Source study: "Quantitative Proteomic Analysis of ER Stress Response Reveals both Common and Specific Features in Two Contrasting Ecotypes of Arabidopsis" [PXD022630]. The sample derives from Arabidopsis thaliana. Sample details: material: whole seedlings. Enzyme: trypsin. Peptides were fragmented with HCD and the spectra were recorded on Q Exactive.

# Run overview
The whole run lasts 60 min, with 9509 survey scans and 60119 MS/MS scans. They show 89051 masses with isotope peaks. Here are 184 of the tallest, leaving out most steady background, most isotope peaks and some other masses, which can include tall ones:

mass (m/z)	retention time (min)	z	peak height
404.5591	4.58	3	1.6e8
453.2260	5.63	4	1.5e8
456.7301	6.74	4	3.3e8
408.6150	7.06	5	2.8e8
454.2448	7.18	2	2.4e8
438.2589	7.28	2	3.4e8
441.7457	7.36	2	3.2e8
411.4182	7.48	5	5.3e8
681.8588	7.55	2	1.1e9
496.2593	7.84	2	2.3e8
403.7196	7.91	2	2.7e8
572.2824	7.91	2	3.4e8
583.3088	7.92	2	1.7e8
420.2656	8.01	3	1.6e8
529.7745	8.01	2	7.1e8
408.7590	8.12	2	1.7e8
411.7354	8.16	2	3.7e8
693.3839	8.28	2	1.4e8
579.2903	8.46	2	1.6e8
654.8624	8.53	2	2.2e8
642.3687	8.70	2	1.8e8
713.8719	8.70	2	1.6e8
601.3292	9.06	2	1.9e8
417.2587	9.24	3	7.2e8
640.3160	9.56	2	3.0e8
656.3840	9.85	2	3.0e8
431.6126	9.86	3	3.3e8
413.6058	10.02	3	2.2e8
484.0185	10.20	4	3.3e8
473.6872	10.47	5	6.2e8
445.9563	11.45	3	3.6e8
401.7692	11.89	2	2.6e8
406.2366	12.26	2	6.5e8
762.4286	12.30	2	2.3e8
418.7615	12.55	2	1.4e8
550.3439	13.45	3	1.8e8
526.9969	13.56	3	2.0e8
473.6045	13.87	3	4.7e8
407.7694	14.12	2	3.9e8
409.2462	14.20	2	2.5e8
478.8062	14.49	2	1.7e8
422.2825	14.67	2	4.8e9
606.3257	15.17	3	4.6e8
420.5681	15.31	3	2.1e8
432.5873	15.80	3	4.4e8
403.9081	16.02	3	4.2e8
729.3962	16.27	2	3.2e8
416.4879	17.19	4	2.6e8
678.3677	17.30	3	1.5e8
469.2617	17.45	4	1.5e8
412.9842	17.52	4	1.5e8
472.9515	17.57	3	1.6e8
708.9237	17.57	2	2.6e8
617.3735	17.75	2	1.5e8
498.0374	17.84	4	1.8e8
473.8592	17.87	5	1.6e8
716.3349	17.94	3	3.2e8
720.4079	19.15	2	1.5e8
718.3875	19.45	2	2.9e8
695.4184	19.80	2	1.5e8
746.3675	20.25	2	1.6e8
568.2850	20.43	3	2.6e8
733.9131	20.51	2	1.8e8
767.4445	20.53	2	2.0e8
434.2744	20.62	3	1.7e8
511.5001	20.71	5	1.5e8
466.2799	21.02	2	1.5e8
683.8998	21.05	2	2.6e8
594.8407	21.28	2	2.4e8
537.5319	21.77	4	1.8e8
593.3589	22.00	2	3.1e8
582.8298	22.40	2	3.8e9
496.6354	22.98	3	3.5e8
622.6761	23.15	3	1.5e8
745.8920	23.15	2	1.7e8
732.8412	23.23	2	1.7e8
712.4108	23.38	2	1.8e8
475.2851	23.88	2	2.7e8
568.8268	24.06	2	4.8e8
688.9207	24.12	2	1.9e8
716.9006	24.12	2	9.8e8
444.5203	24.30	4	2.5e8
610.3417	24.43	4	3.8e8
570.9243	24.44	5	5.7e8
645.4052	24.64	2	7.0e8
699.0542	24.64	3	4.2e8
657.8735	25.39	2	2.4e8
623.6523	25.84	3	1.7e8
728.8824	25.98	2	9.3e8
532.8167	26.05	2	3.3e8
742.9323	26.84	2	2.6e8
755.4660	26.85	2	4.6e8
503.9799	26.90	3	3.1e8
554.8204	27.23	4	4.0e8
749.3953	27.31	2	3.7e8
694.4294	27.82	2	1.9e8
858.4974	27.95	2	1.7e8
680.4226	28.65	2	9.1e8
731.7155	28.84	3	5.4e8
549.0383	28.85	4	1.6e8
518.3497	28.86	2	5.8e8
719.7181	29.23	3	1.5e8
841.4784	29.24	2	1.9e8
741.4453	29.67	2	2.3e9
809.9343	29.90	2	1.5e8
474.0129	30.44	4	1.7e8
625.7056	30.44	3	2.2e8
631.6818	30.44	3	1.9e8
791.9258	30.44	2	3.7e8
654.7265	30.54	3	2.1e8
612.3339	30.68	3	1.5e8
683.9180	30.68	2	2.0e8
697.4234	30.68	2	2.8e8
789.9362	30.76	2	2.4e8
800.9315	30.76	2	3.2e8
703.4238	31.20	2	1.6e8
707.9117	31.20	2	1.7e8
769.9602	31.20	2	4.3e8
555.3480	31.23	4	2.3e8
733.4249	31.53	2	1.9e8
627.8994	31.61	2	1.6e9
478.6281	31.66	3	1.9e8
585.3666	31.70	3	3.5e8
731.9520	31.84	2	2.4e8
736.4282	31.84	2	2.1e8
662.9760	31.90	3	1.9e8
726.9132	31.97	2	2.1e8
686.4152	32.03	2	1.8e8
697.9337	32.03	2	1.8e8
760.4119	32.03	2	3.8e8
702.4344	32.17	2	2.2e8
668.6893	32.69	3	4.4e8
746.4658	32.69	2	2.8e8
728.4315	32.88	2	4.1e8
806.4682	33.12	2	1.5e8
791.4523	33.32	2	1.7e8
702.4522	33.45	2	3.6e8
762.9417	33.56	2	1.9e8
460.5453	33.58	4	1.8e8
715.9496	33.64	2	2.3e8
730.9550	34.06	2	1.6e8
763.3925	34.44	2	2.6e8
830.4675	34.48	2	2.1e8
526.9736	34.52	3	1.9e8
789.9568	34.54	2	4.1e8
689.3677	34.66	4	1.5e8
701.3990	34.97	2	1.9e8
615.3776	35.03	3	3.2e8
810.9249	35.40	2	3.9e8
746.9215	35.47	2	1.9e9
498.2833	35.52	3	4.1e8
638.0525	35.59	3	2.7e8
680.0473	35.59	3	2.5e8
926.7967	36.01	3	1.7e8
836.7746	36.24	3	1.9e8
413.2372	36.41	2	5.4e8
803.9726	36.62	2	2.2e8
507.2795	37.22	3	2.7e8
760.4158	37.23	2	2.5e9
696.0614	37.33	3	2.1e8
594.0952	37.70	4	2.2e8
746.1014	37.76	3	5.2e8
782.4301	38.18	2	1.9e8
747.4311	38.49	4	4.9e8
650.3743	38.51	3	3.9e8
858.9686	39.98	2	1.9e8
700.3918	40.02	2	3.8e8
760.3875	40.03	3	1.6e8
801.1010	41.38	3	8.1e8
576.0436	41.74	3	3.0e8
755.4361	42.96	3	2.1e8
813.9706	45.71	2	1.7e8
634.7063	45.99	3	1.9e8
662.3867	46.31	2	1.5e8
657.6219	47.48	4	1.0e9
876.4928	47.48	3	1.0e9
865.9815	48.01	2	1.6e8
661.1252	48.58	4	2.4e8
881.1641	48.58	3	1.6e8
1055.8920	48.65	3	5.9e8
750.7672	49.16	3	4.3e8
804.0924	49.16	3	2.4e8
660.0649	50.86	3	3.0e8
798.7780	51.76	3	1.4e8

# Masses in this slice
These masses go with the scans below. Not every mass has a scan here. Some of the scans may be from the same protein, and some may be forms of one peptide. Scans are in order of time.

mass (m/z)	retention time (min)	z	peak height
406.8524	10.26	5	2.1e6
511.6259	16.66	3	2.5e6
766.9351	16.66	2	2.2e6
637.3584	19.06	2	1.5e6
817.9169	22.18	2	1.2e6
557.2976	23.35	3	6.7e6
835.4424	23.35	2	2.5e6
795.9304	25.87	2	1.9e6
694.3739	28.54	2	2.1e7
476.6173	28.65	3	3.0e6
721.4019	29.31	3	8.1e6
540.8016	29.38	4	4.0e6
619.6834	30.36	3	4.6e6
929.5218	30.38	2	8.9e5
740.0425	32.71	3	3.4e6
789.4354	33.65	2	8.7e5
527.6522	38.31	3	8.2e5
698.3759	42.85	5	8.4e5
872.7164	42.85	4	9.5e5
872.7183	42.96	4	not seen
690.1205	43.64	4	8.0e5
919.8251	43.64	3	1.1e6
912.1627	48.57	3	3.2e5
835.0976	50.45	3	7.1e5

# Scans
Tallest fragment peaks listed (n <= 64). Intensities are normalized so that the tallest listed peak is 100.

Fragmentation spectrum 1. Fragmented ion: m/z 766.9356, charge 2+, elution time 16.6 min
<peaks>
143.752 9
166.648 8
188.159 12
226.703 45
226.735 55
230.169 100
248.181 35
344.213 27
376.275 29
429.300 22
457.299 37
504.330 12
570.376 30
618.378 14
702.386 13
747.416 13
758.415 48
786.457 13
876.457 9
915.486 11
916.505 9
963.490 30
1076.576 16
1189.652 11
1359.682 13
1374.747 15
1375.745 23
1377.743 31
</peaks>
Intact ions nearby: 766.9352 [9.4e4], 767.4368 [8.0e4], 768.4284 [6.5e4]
Fragment assignments: intact tag (230.169), b1 (344.213), y1 (376.275), a2 (429.300), b2 (457.299), y2 (504.330), b3 (570.376), y3 (618.378), y4 (747.416), precursor-17^2+ (758.415), b5 (786.457), y5 (876.457), b6 (915.486), b6 M+1 (916.505), y6 (963.490), y7 (1076.576), y8 (1189.652)
Peptide: [TMT6plex]-NLLSEENQK[TMT6plex]
Conf.: near certain

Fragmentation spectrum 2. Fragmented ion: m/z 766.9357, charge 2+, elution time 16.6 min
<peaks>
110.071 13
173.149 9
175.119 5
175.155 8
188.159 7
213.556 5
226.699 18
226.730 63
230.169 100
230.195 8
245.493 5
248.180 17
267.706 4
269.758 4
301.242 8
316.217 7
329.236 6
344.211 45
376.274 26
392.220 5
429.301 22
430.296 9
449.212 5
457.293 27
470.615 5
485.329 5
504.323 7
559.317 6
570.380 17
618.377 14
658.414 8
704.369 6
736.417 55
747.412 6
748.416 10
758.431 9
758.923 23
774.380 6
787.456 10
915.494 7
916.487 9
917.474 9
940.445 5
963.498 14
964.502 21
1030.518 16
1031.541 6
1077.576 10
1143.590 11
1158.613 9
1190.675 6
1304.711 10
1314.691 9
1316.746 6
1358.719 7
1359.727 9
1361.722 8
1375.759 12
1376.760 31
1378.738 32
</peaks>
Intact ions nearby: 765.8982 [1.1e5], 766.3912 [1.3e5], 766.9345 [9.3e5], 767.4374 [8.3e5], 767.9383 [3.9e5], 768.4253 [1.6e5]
The same precursor as scan 1 and at about the same time. Shared peaks include that scan's b2, b3, b6, y1, y2, y3, y4 and y6.
Fragment assignments: intact tag (230.169), a1 (316.217), b1 (344.211), y1 (376.274), a2 (429.301), b2 (457.293), y2 (504.323), b3 (570.380), y3 (618.377), y4 (747.412), precursor-17^2+ (758.431), b6 (915.494), y6 (963.498)
Peptide: [TMT6plex]-NLLSEENQK[TMT6plex]
Conf.: near certain

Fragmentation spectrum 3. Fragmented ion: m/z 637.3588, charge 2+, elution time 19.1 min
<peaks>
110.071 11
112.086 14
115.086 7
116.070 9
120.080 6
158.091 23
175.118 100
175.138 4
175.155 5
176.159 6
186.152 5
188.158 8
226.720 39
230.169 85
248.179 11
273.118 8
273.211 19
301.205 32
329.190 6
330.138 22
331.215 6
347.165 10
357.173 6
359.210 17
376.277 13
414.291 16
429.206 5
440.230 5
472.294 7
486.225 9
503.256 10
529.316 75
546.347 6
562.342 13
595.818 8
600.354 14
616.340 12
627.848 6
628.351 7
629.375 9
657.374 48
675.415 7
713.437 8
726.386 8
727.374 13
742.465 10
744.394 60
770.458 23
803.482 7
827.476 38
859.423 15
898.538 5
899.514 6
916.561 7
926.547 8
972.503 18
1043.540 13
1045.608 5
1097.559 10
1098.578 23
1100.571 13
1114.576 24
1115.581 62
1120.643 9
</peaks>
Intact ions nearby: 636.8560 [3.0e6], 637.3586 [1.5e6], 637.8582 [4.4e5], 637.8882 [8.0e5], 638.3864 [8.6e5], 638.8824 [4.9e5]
Fragment assignments: immonium R-17 (112.086), y1-17 (158.091), y1 (175.118), intact tag (230.169), y2-17 (273.118), a1 (273.211), b1 (301.205), y3-17 (330.138), y3 (347.165), internal-LDQ (357.173), b2 (414.291), y4-17 (429.206), y5-17 (486.225), y5 (503.256), b3 (529.316), y6 (616.340), precursor-18^2+ (627.848), precursor-17^2+ (628.351), a4 (629.375), b4 (657.374), y7-18 (726.386), y7-17 (727.374), a5 (742.465), y7 (744.394), b5 (770.458), b6 (827.476), y8 (859.423), b7 (926.547), y9 (972.503)
Peptide: [TMT6plex]-ALDQLGVGDR as its M+1 isotope
Conf.: near certain

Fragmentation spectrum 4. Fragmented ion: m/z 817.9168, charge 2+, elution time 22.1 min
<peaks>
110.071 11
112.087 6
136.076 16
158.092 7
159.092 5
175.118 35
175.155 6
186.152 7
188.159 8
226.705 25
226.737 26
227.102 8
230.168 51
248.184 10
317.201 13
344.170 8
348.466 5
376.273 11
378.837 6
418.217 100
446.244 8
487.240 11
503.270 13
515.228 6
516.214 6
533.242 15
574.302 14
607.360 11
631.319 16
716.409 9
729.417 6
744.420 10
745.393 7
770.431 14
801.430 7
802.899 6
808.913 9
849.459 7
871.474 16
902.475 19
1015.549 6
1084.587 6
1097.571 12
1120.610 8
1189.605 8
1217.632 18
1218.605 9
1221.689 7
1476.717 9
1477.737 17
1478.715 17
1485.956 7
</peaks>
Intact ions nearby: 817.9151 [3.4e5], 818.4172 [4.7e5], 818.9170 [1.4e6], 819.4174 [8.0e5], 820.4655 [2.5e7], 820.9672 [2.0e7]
Fragment assignments: immonium R-17 (112.087), y1-17 (158.092), immonium W (159.092), y1 (175.118), intact tag (230.168), b1 (317.201), y2-17 (344.170), y3 (418.217), b2 (446.244), b3 (503.270), y4-18 (515.228), y4-17 (516.214), y4 (533.242), b4 (574.302), b5 (631.319), a6 (716.409), b6 (744.420), b7 (801.430), precursor-18^2+ (808.913), b8 (902.475), b9 (1015.549), b10-18 (1084.587), y12 (1189.605), b11 (1217.632)
Peptide: [TMT6plex]-SEGAGIGTLSN[Deamidated]GWR
Conf.: near certain

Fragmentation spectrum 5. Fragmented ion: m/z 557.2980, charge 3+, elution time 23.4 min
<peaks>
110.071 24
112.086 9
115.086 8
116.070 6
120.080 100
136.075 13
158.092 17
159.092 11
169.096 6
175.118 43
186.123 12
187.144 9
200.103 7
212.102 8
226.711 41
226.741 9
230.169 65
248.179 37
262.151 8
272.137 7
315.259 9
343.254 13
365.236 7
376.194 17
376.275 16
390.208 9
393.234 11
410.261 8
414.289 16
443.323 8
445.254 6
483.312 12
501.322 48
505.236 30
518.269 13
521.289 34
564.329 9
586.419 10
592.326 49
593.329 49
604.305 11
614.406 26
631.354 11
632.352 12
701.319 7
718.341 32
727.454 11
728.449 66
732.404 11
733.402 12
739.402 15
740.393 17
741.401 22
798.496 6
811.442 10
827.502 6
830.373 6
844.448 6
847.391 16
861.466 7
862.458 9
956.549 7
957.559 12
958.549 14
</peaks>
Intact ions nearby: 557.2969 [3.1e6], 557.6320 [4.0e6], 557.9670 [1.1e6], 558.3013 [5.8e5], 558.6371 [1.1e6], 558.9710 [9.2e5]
Fragment assignments: immonium R-17 (112.086), immonium F (120.080), immonium Y (136.075), y1-17 (158.092), y1 (175.118), intact tag (230.169), y2 (262.151), a1 (365.236), y3 (390.208), b1 (393.234), y4 (518.269), b2 (521.289), a3 (564.329), b3 (592.326), y5 (631.354), y6 (732.404), b4 (739.402)
Peptide: [TMT6plex]-YQAFAQTLQQSR
Conf.: near certain

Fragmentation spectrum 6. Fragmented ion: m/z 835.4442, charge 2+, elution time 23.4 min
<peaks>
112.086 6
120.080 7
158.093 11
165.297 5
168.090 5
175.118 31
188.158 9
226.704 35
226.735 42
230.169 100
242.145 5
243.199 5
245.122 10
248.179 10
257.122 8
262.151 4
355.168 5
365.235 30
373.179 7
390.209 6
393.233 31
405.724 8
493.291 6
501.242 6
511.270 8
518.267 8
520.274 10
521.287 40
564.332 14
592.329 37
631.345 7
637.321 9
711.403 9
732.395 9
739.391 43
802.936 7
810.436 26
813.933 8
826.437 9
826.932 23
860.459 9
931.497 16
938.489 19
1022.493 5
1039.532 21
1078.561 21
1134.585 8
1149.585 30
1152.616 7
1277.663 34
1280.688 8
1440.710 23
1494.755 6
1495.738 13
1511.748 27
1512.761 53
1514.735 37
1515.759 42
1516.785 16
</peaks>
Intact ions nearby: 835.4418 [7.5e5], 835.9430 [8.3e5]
The same neutral mass as scan 5, at another charge and at about the same time. The peaks in common include that scan's b3, b4, y1, y2, y3, y4, y5 and y6.
Fragment assignments: immonium R-17 (112.086), immonium F (120.080), y1-17 (158.093), y1 (175.118), intact tag (230.169), internal-LQ (242.145), y2-17 (245.122), internal-QQ (257.122), y2 (262.151), a1 (365.235), y3-17 (373.179), y3 (390.209), b1 (393.233), a2 (493.291), y4-17 (501.242), y4 (518.267), b2 (521.287), a3 (564.332), b3 (592.329), y5 (631.345), a4 (711.403), y6 (732.395), b4 (739.391), b5 (810.436), precursor-18^2+ (826.437), precursor-17^2+ (826.932), y7 (860.459), y8 (931.497), b6 (938.489), b7-17 (1022.493), b7 (1039.532), y9 (1078.561), b8-18 (1134.585), y10 (1149.585), b8 (1152.616), y11 (1277.663), b9 (1280.688), b11 (1495.738)
Peptide: [TMT6plex]-YQAFAQTLQQSR
Conf.: near certain

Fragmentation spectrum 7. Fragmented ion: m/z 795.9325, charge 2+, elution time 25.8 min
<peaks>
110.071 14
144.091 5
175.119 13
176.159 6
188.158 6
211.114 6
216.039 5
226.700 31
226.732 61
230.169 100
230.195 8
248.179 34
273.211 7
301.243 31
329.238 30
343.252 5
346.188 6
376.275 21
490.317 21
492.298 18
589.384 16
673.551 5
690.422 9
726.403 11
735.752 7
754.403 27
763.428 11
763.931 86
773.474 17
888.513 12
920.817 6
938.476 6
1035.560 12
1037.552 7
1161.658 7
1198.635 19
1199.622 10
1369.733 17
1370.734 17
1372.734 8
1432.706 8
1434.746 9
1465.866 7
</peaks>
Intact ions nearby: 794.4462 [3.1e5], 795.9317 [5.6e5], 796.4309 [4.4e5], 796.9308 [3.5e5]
Fragment assignments: intact tag (230.169), a1 (301.243), b1 (329.238), y1 (376.275), y3 (490.317), b2 (492.298), y4 (589.384), a4 (726.403), b4 (754.403), precursor-64^2+ (763.931), y6-64 (773.474), b6-64 (938.476), y8-64 (1035.560), b7-64 (1037.552), y9-64 (1198.635), y9-64 M+1 (1199.622)
Peptide: [TMT6plex]-VYFDM[Oxidation]TVGGK[TMT6plex]
Conf.: very likely

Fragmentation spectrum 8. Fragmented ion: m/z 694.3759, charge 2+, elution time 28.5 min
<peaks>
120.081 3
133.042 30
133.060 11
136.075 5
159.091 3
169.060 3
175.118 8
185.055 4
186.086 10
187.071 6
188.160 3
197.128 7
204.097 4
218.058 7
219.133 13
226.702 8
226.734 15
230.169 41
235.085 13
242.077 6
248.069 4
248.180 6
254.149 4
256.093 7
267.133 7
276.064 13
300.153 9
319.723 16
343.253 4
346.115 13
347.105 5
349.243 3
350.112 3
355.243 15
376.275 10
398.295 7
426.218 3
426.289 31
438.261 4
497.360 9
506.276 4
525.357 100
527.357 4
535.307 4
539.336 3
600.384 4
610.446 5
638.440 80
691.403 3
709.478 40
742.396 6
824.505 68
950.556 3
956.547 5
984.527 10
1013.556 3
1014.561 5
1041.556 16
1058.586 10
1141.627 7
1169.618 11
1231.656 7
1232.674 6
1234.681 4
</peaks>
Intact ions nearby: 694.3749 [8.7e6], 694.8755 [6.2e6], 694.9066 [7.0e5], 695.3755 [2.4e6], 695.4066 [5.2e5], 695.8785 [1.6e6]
Fragment assignments: immonium C(cam) (133.042), internal-GQ (186.086), internal-AD (187.071), internal-C[Carbamidomethyl]G (218.058), y2 (219.133), intact tag (230.169), internal-DC[Carbamidomethyl]-28 (248.069), internal-DC[Carbamidomethyl] (276.064), internal-IAD (300.153), internal-C[Carbamidomethyl]GQ (346.115), internal-ADC[Carbamidomethyl] (347.105), a2 (398.295), b2 (426.289), a3 (497.360), b3 (525.357), a4 (610.446), b4 (638.440), b5 (709.478), b6 (824.505), a7 (956.547), b7 (984.527), a8 (1013.556), b8 (1041.556), a9 (1141.627), b9 (1169.618)
Peptide: [TMT6plex]-PVVIADC[Carbamidomethyl]GQIS
Conf.: near certain

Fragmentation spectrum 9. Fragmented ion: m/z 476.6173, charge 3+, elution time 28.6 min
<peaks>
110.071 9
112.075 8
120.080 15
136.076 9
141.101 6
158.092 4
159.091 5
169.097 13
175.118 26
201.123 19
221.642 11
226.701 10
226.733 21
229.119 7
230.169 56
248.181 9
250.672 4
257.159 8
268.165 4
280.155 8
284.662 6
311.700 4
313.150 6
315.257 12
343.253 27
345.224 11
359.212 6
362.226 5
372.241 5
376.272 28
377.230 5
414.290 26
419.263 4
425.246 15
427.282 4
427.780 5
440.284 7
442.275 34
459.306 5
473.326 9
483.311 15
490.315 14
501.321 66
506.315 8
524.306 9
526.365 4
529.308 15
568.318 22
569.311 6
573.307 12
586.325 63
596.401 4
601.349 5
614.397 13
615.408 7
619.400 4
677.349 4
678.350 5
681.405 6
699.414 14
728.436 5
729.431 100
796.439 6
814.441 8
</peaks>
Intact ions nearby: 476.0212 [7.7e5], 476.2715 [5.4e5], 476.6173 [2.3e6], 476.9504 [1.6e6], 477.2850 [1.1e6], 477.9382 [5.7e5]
Fragment assignments: internal-PA-28 (141.101), y1-17 (158.092), internal-PA (169.097), y1 (175.118), internal-SI (201.123), y4^2+ (221.642), internal-ID (229.119), intact tag (230.169), y2-17 (257.159), internal-PAV (268.165), y6-18^2+ (284.662), internal-GSPA (313.150), a1 (315.257), b1 (343.253), y3 (345.224), b2 (414.290), y4-17 (425.246), y4 (442.275), a3 (473.326), b3-18 (483.311), b3 (501.321), y5 (529.308), y6-18 (568.318), y6-18 M+1 (569.311), y6 (586.325), b4-18 (596.401), b4 (614.397), b4 M+1 (615.408), y7-18 (681.405), y7 (699.414), b5 (729.431), y8-18 (796.439), y8 (814.441)
Peptide: [TMT6plex]-IASIDIGSPAVR
Conf.: near certain

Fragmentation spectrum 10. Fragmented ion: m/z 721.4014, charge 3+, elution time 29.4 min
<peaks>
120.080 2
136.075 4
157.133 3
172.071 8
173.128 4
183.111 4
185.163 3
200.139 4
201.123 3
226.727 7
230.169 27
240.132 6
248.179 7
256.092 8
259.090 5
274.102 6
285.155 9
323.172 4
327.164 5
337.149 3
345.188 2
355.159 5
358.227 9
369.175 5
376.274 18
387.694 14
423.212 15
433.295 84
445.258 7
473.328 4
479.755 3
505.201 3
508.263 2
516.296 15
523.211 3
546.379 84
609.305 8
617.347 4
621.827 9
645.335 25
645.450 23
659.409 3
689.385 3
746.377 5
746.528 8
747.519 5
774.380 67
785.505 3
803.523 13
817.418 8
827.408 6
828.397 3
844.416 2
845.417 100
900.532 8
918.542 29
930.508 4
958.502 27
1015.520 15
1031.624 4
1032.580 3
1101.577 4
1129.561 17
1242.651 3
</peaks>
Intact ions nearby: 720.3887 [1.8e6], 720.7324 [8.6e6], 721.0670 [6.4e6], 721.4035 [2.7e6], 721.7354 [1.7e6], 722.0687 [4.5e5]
Fragment assignments: internal-GN (172.071), internal-TV-28 (173.128), internal-TV-18 (183.111), internal-TV (201.123), intact tag (230.169), internal-N[Deamidated]GT-18 (256.092), internal-EE (259.090), internal-N[Deamidated]GT (274.102), internal-IGN (285.155), b1 (358.227), y1 (376.274), y2 (433.295), b2 (445.258), b3 (516.296), y3 (546.379), a4 (617.347), b4 (645.335), y4 (645.450), a5 (746.377), b5 (774.380), y6-18 (785.505), y6 (803.523), a6 (817.418), b6-18 (827.408), b6-17 (828.397), b6 (845.417), y7-18 (900.532), y7 (918.542), a7 (930.508), b7 (958.502), b8 (1015.520), y8 (1031.624), a9 (1101.577), b9 (1129.561), b10 (1242.651)
Peptide: [TMT6plex]-QSAEEAIGNLN[Deamidated]GTVIGK[TMT6plex] as its M+2 isotope
Conf.: very likely

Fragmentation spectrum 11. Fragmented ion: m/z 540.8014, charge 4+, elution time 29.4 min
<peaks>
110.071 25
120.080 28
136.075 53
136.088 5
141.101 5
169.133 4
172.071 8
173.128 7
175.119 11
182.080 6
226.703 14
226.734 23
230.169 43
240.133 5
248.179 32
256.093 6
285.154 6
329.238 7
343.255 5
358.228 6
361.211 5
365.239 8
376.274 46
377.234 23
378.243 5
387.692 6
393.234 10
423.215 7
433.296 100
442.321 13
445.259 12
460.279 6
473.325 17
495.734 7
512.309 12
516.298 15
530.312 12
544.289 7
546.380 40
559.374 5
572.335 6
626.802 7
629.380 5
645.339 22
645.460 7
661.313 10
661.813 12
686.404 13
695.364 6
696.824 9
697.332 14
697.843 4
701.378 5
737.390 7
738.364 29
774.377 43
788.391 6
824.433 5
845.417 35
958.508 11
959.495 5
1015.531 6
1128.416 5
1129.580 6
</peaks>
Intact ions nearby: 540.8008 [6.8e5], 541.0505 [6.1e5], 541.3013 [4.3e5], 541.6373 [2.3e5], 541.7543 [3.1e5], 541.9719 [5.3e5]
Fragment assignments: intact tag (230.169), internal-IGN (285.154), b1 (358.228), y5-17^2+ (365.239), y1 (376.274), y2 (433.296), b2 (445.259), b3 (516.298), y3 (546.380), b4 (645.339), b5 (774.377), b6 (845.417), b7 (958.508), b8 (1015.531)
Peptide: [TMT6plex]-QSAEEAIGNLN[Deamidated]GTVIGK[TMT6plex]
Conf.: very likely
Alternative assignments: [TMT6plex]-QSAEEAIGN[Deamidated]LNGTVIGK[TMT6plex] - long shot

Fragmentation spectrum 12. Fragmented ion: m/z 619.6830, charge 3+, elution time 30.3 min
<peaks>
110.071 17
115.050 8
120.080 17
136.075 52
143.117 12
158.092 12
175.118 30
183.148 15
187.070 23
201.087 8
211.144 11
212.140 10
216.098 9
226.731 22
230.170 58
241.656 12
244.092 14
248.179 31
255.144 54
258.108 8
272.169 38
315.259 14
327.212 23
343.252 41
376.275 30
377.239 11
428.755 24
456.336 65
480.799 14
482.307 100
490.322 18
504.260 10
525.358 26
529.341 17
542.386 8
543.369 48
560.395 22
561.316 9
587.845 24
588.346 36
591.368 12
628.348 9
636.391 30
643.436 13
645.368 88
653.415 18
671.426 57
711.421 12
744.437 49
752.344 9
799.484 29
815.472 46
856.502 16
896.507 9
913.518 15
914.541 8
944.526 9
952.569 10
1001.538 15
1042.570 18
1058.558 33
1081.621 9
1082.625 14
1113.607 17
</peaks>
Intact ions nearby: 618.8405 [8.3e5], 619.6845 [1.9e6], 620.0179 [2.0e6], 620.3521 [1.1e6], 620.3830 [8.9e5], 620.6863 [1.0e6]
Fragment assignments: internal-GG (115.050), immonium Y (136.075), y1-17 (158.092), y1 (175.118), internal-PL-28 (183.148), internal-GE (187.070), internal-EA (201.087), internal-PL (211.144), internal-SQ (216.098), intact tag (230.170), y4^2+ (241.656), internal-GGE (244.092), y2-17 (255.144), internal-GEA (258.108), y2 (272.169), a1 (315.259), b1 (343.252), b2 (456.336), y4 (482.307), b3-18 (525.358), b3 (543.369), y5-17 (628.348), a4 (643.436), y5 (645.368), b4-18 (653.415), b4 (671.426), y6 (744.437), b5 (799.484), y7 (815.472), b6 (856.502), b7-17 (896.507), b7 (913.518), y9 (1001.538), b8 (1042.570), y10 (1058.558), b9 (1113.607)
Peptide: [TMT6plex]-ILSQQGGEAVYPLPR
Conf.: near certain

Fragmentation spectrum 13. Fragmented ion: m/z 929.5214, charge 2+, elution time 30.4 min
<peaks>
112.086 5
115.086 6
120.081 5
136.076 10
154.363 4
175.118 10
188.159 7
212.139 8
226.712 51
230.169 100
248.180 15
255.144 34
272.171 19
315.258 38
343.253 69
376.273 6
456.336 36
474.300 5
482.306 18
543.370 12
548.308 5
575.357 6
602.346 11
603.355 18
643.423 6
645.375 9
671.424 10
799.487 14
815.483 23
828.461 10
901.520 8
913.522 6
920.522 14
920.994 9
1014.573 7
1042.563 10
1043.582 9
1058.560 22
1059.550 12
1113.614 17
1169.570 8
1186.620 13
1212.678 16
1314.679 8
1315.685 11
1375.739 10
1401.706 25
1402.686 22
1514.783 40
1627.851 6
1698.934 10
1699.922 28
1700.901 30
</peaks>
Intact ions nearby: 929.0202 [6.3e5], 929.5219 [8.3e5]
Fragment assignments: immonium R-17 (112.086), immonium Y (136.076), y1 (175.118), intact tag (230.169), y2-17 (255.144), y2 (272.171), a1 (315.258), b1 (343.253), b2 (456.336), y4 (482.306), b3 (543.370), a4 (643.423), y5 (645.375), b4 (671.424), b5 (799.487), y7 (815.483), b7 (913.522), precursor-17^2+ (920.522), a8 (1014.573), b8 (1042.563), b8 M+1 (1043.582), y10 (1058.560), y10 M+1 (1059.550), b9 (1113.614), y11 (1186.620), b10 (1212.678), y12 (1314.679), y12 M+1 (1315.685), b11 (1375.739), y13 (1401.706), y13 M+1 (1402.686), y14 (1514.783)
Peptide: [TMT6plex]-ILSQQGGEAVYPLPR as its M+1 isotope
Conf.: near certain

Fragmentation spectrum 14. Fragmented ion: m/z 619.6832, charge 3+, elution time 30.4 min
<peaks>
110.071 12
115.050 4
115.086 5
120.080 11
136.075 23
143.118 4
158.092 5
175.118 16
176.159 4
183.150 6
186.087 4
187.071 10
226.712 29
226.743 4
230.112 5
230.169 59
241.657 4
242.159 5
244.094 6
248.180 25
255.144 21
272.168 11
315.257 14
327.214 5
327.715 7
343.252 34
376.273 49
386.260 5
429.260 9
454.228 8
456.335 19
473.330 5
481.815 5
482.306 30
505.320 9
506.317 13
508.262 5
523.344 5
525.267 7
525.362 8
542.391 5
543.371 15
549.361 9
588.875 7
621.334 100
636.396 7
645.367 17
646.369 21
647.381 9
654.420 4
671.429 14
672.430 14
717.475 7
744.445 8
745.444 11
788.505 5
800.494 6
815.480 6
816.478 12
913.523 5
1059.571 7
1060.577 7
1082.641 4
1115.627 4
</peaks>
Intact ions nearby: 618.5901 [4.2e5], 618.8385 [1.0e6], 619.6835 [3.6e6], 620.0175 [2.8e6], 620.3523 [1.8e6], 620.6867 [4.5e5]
The same precursor as scan 12 and at about the same time. The peaks in common include that scan's b7, y1, y2, y4, y4^2+, y5, y6 and y7.
Fragment assignments: immonium Y (136.075), y1-17 (158.092), y1 (175.118), intact tag (230.169), y4^2+ (241.657), internal-GGE (244.094), y2-17 (255.144), y2 (272.168), a1 (315.257), b1 (343.252), b2 (456.335), y4 (482.306), b3-18 (525.362), b3 (543.371), y5 (645.367), b4 (671.429), y6 (744.445), y7 (815.480), b7 (913.523)
Peptide: [TMT6plex]-ILSQQGGEAVYPLPR
Conf.: near certain

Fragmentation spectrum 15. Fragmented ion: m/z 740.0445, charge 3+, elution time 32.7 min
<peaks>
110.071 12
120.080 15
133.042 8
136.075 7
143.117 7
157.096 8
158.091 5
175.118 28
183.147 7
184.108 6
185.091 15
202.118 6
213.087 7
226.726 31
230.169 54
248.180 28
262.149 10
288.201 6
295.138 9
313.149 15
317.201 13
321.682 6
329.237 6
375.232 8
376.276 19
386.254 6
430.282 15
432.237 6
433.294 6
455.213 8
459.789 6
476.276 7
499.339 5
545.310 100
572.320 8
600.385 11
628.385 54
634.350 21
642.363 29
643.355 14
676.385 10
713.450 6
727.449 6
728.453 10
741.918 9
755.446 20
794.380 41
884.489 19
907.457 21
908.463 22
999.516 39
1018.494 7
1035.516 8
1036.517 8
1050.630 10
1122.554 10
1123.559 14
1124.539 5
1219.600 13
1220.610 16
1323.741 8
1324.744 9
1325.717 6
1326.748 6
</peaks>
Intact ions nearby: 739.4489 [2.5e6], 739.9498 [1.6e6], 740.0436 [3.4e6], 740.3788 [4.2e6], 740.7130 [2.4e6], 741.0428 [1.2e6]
Fragment assignments: immonium C(cam) (133.042), internal-PS-28 (157.096), y1-17 (158.091), y1 (175.118), internal-PS (185.091), internal-DP (213.087), intact tag (230.169), y2 (262.149), internal-PSQ-18 (295.138), internal-PSQ (313.149), b1 (317.201), y3 (375.232), b2 (430.282), internal-DPLE (455.213), y4 (476.276), b3 (545.310), y6 (634.350), b4 (642.363), a5 (727.449), b5 (755.446), y7 (794.380), b6 (884.489), y8 (907.457), y8 M+1 (908.463), b7 (999.516), y9-17 (1018.494), y9 (1035.516), y9 M+1 (1036.517), y10 (1122.554), y10 M+1 (1123.559), y11 (1219.600), y11 M+1 (1220.610)
Peptide: [TMT6plex]-SIDPLEDPSQLC[Carbamidomethyl]SATLSR
Conf.: near certain

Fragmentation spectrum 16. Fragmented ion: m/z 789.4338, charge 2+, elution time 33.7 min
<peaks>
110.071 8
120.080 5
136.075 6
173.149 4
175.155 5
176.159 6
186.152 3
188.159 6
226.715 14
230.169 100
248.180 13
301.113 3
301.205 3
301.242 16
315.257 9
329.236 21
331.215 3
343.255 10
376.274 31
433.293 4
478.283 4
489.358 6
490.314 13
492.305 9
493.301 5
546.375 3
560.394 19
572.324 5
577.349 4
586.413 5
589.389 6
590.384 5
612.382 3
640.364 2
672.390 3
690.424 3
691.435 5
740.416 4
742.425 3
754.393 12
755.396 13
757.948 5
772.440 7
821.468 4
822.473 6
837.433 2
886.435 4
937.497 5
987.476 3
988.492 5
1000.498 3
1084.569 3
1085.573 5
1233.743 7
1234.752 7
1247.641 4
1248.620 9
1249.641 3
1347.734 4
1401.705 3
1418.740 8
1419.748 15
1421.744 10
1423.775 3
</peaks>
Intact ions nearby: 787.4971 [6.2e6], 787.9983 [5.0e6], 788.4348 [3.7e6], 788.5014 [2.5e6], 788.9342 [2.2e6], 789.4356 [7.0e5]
Fragment assignments: immonium F (120.080), immonium Y (136.075), intact tag (230.169), a1 (301.242), b1 (329.236), y1 (376.274), y2 (433.293), y3 (490.314), b2 (492.305), b2 M+1 (493.301), y4 (589.389), y4 M+1 (590.384), y5 (690.424), y5 M+1 (691.435), b4 (754.393), b4 M+1 (755.396), y6 (821.468), y6 M+1 (822.473)
Peptide: [TMT6plex]-VYFDMTVGGK[TMT6plex] as its M+3 isotope
Conf.: near certain

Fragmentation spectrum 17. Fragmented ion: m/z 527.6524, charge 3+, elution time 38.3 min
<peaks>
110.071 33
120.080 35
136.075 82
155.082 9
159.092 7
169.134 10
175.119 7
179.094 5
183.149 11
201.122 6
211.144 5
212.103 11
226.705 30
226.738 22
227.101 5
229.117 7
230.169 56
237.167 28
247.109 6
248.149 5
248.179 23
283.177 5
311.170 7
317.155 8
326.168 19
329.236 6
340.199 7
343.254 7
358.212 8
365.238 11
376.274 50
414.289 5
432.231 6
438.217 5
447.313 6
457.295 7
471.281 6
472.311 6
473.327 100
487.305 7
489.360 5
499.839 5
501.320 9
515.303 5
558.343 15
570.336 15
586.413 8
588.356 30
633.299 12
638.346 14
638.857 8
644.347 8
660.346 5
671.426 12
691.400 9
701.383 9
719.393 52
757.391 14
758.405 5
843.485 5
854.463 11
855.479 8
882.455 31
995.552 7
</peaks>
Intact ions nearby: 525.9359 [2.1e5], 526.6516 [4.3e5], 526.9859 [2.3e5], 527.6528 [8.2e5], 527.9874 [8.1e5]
Fragment assignments: immonium Y (136.075), internal-LP-28 (183.149), internal-LS (201.122), internal-LP (211.144), intact tag (230.169), y2^2+ (237.167), y1 (376.274), y2 (473.327), b3 (501.320), y3 (586.413), b4 (588.356), a5 (691.400), b5-18 (701.383), b5 (719.393), a6 (854.463), a6 M+1 (855.479), b6 (882.455)
Peptide: [TMT6plex]-TGLSMYILPK[TMT6plex]
Conf.: near certain

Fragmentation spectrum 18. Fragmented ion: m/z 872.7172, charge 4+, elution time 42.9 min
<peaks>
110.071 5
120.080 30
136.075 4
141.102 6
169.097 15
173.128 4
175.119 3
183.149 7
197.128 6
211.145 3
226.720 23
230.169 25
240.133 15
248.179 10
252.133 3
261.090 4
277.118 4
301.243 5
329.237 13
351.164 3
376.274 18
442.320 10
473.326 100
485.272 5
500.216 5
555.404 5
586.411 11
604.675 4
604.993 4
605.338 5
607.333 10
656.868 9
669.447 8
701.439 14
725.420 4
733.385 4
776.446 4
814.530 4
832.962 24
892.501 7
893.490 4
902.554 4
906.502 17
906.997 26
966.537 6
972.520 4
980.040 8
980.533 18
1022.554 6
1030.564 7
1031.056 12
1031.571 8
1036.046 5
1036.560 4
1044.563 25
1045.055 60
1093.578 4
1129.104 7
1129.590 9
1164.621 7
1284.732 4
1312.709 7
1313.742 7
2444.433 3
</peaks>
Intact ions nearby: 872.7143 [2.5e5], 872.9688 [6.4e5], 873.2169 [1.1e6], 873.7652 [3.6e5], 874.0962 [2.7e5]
Fragment assignments: immonium F (120.080), internal-PA-28 (141.102), internal-PA (169.097), internal-IP-28 (183.149), internal-IP (211.145), intact tag (230.169), internal-PAA (240.133), internal-ME (261.090), internal-FE (277.118), a1 (301.243), b1 (329.237), y1 (376.274), b2 (442.320), y2 (473.326), internal-PAAME (500.216), b3 (555.404), y3 (586.411), b4 (669.447), y4 (701.439), b11^2+ (725.420), y5 (814.530), b13^2+ (832.962), b14^2+ (906.502), b14^2+ M+1 (906.997), b15^2+ (980.040), b15^2+ M+1 (980.533), b16-17^2+ (1036.046), b16-17^2+ M+1 (1036.560), b16^2+ (1044.563), b16^2+ M+1 (1045.055)
Peptide: [TMT6plex]-VIINPNRPSTQTNFFEPAAMESIDIPK[TMT6plex]
Conf.: near certain

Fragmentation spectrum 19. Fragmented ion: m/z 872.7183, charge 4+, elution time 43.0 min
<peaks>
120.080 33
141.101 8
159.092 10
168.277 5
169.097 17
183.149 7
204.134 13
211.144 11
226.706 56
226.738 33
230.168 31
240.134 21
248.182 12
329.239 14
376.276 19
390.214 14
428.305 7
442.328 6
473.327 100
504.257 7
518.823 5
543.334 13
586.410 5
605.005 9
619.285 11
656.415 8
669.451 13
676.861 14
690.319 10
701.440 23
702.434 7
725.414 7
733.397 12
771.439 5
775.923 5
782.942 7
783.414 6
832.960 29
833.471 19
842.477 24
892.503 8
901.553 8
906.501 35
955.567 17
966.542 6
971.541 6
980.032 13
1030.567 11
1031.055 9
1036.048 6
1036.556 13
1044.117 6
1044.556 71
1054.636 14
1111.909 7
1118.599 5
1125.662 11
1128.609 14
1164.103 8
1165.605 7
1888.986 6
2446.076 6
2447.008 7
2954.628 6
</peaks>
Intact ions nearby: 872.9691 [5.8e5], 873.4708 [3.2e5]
The same precursor as scan 18 and at about the same time. Shared peaks include scan 18's b13^2+, b14^2+, b15^2+, b16^2+, y1, y2, y3 and y4.
Fragment assignments: immonium F (120.080), internal-PA-28 (141.101), internal-PA (169.097), internal-IP-28 (183.149), internal-IP (211.144), intact tag (230.168), internal-PAA (240.134), b1 (329.239), y1 (376.276), b2 (442.328), y2 (473.327), b7^2+ (518.823), y3 (586.410), b4 (669.451), y4 (701.440), y4 M+1 (702.434), b11^2+ (725.414), b12^2+ (775.923), b13^2+ (832.960), b13^2+ M+1 (833.471), y6 (901.553), b14^2+ (906.501), b15-17^2+ (971.541), b15^2+ (980.032), y7 (1030.567), b16-17^2+ (1036.048), b16-17^2+ M+1 (1036.556), b16^2+ (1044.556), b18^2+ (1128.609), b19^2+ (1164.103)
Peptide: [TMT6plex]-VIINPNRPSTQTNFFEPAAMESIDIPK[TMT6plex]
Conf.: near certain

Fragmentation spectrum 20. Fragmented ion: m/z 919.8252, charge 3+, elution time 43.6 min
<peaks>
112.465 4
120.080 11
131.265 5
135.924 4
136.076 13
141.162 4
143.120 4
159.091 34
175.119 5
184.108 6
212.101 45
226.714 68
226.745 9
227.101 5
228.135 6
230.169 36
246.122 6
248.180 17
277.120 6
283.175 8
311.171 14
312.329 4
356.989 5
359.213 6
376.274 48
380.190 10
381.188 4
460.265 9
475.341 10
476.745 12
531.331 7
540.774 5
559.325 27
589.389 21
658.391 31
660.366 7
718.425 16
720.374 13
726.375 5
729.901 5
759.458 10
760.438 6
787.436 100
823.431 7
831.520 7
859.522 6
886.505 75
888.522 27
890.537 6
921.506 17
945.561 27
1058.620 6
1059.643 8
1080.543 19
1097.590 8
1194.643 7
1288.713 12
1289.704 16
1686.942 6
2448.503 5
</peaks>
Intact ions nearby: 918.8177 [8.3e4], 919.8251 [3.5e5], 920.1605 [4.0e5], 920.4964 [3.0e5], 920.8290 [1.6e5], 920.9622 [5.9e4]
Fragment assignments: immonium W (159.091), internal-PN-28 (184.108), internal-PN (212.101), internal-IGG (228.135), intact tag (230.169), internal-VPN (311.171), b1 (359.213), y1 (376.274), b2 (460.265), y2 (475.341), a3 (531.331), b3 (559.325), y3 (589.389), b4 (658.391), y4 (718.425), b5 (787.436), y5 (831.520), b6 (886.505), y6 (888.522), y7 (945.561), y8 (1058.620), b8-17 (1080.543), b8 (1097.590), y10 (1288.713), y10 M+1 (1289.704)
Peptide: [TMT6plex]-ETVVEVPNVSWN[Deamidated]DIGGLENVK[TMT6plex]
Conf.: very likely

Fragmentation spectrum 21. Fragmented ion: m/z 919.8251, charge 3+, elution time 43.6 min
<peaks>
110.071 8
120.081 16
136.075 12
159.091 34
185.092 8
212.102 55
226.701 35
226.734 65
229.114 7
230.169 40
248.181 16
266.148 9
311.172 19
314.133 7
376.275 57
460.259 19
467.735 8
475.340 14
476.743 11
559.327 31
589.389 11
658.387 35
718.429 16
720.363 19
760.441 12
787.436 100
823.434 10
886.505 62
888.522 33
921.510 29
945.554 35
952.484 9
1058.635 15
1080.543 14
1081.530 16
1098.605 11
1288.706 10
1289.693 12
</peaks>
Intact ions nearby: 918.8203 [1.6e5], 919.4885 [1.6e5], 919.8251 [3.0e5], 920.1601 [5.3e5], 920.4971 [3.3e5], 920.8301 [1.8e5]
Same precursor as scan 20 and at about the same time. A modification may sit on another residue here, which would move the fragments between the two sites. Recurring here: scan 20's b6, y1, y2, y3, y4, y6, y7 and y8.
Fragment assignments: immonium W (159.091), internal-VE (229.114), intact tag (230.169), y1 (376.275), b2 (460.259), y2 (475.340), b3 (559.327), y3 (589.389), b4 (658.387), y4 (718.429), b5 (787.436), b6 (886.505), y6 (888.522), y7 (945.554), y8 (1058.635)
Peptide: [TMT6plex]-ETVVEVPN[Deamidated]VSWNDIGGLENVK[TMT6plex]
Conf.: toss-up
Alternative assignments: [TMT6plex]-ETVVEVPNVSWN[Deamidated]DIGGLENVK[TMT6plex] - long shot

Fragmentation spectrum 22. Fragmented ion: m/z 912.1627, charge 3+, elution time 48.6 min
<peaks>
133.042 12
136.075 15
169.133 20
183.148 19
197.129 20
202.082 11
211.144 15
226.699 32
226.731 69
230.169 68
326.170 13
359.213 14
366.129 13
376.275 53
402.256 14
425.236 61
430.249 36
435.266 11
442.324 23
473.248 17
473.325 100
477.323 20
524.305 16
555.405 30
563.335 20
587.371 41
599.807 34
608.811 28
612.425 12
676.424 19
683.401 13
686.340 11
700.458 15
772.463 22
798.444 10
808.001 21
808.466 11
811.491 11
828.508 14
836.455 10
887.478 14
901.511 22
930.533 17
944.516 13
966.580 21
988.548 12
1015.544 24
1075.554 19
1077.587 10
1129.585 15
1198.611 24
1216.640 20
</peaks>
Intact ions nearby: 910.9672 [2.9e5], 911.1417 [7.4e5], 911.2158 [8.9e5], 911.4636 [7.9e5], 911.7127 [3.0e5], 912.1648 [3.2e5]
Fragment assignments: immonium C(cam) (133.042), immonium Y (136.075), intact tag (230.169), internal-SDY (366.129), y1 (376.275), b2 (442.324), y2 (473.325), b3 (555.405), y3 (587.371), b4 (612.425), y4 (700.458), b5 (772.463), y5-17 (811.491), y5 (828.508), b6 (887.478), b7 (944.516), b8 (1015.544), b9 (1129.585), b10-18 (1198.611), b10 (1216.640)
Peptide: [TMT6plex]-VLIGC[Carbamidomethyl]DGANSIVSDYLQLNPK[TMT6plex]
Conf.: near certain

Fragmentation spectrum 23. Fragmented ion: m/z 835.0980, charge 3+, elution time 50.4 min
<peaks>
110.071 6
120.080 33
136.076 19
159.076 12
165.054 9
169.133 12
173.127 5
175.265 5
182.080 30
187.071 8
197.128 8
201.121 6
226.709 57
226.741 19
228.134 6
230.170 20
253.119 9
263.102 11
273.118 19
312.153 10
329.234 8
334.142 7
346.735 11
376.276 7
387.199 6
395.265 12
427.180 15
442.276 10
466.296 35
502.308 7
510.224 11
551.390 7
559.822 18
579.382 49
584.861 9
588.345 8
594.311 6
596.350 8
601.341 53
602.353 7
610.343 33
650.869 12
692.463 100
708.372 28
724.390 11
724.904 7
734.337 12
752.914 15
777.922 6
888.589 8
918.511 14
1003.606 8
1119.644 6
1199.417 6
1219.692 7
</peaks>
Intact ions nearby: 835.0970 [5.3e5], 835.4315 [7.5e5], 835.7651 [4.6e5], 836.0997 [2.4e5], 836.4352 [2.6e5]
Fragment assignments: immonium H (110.071), immonium F (120.080), immonium Y (136.076), internal-TG (159.076), internal-PV-28 (169.133), internal-TV-28 (173.127), y1 (182.080), internal-EG (187.071), internal-PV (197.128), internal-TV (201.121), internal-NL (228.134), intact tag (230.170), y2 (253.119), internal-FD (263.102), internal-TGN (273.118), internal-PVD (312.153), b1 (329.234), internal-FDA (334.142), b4^2+ (346.735), b5^2+ (395.265), internal-PVDD (427.180), b2 (466.296), b7^2+ (502.308), a3 (551.390), b8^2+ (559.822), b3 (579.382), b9-18^2+ (601.341), b9^2+ (610.343), b10-18^2+ (650.869), b4 (692.463), b11^2+ (724.390), b11^2+ M+1 (724.904), b12^2+ (752.914), b6 (888.589), b7 (1003.606), b9 (1219.692)
Peptide: [TMT6plex]-VHILPVDDTVEGVTGNLFDAY
Conf.: near certain

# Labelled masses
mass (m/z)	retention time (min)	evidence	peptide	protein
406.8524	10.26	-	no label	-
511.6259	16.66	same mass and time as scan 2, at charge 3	[TMT6plex]-NLLSEENQK[TMT6plex]	TWD40-1
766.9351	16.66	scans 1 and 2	[TMT6plex]-NLLSEENQK[TMT6plex]	TWD40-1
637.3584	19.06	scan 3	[TMT6plex]-ALDQLGVGDR as its M+1 isotope	MO1
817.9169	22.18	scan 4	[TMT6plex]-SEGAGIGTLSN[Deamidated]GWR	MO1
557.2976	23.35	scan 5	[TMT6plex]-YQAFAQTLQQSR	CDC48A (or a close relative)
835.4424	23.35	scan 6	[TMT6plex]-YQAFAQTLQQSR	CDC48A (or a close relative)
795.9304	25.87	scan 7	[TMT6plex]-VYFDM[Oxidation]TVGGK[TMT6plex]	CYP19-1
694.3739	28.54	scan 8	[TMT6plex]-PVVIADC[Carbamidomethyl]GQIS	CYP19-1
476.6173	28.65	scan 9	[TMT6plex]-IASIDIGSPAVR	TWD40-1
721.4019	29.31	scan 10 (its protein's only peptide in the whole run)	[TMT6plex]-QSAEEAIGNLN[Deamidated]GTVIGK[TMT6plex] as its M+2 isotope	RBP47A (rests on one peptide)
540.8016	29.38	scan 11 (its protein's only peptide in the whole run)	[TMT6plex]-QSAEEAIGNLN[Deamidated]GTVIGK[TMT6plex]	RBP47A (rests on one peptide)
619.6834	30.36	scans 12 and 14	[TMT6plex]-ILSQQGGEAVYPLPR	TWD40-1
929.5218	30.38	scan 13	[TMT6plex]-ILSQQGGEAVYPLPR as its M+1 isotope	TWD40-1
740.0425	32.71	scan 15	[TMT6plex]-SIDPLEDPSQLC[Carbamidomethyl]SATLSR	TWD40-1
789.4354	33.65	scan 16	[TMT6plex]-VYFDMTVGGK[TMT6plex] as its M+3 isotope	CYP19-1
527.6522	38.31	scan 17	[TMT6plex]-TGLSMYILPK[TMT6plex]	TWD40-1
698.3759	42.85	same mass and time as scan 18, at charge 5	[TMT6plex]-VIINPNRPSTQTNFFEPAAMESIDIPK[TMT6plex]	TWD40-1
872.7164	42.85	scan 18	[TMT6plex]-VIINPNRPSTQTNFFEPAAMESIDIPK[TMT6plex]	TWD40-1
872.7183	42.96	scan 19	[TMT6plex]-VIINPNRPSTQTNFFEPAAMESIDIPK[TMT6plex]	TWD40-1
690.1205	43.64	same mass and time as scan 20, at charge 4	[TMT6plex]-ETVVEVPNVSWN[Deamidated]DIGGLENVK[TMT6plex]	CDC48A
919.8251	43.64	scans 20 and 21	[TMT6plex]-ETVVEVPNVSWN[Deamidated]DIGGLENVK[TMT6plex]	CDC48A
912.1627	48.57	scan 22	[TMT6plex]-VLIGC[Carbamidomethyl]DGANSIVSDYLQLNPK[TMT6plex]	MO1
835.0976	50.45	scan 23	[TMT6plex]-VHILPVDDTVEGVTGNLFDAY	CDC48A (or a close relative)

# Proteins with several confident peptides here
- Scans 1, 2, 9, 12, 13, 14, 15, 17, 18 and 19: 6 peptides of Transducin/WD40 repeat-like superfamily protein (TWD40-1, F4J0P2). These scans cover residues 55-66, 277-318, 576-585, 595-603 and 1548-1565 of its 1614 residues.
- Scans 3, 4 and 22: 3 peptides of Monooxygenase 1 (MO1, O81815). These scans cover residues 40-63 and 148-168 of its 397 residues.
- Scans 5, 6, 20, 21 and 23: 3 peptides of Cell division control protein 48 homolog A (CDC48A, P54609). These scans cover residues 118-138, 469-489 and 759-770 of its 809 residues. 2 of the peptides could also come from a close relative.
- Scans 7, 8 and 16: 2 peptides of Peptidyl-prolyl cis-trans isomerase CYP19-1 (CYP19-1, Q38900). These scans cover residues 7-16 and 163-173 of its 173 residues.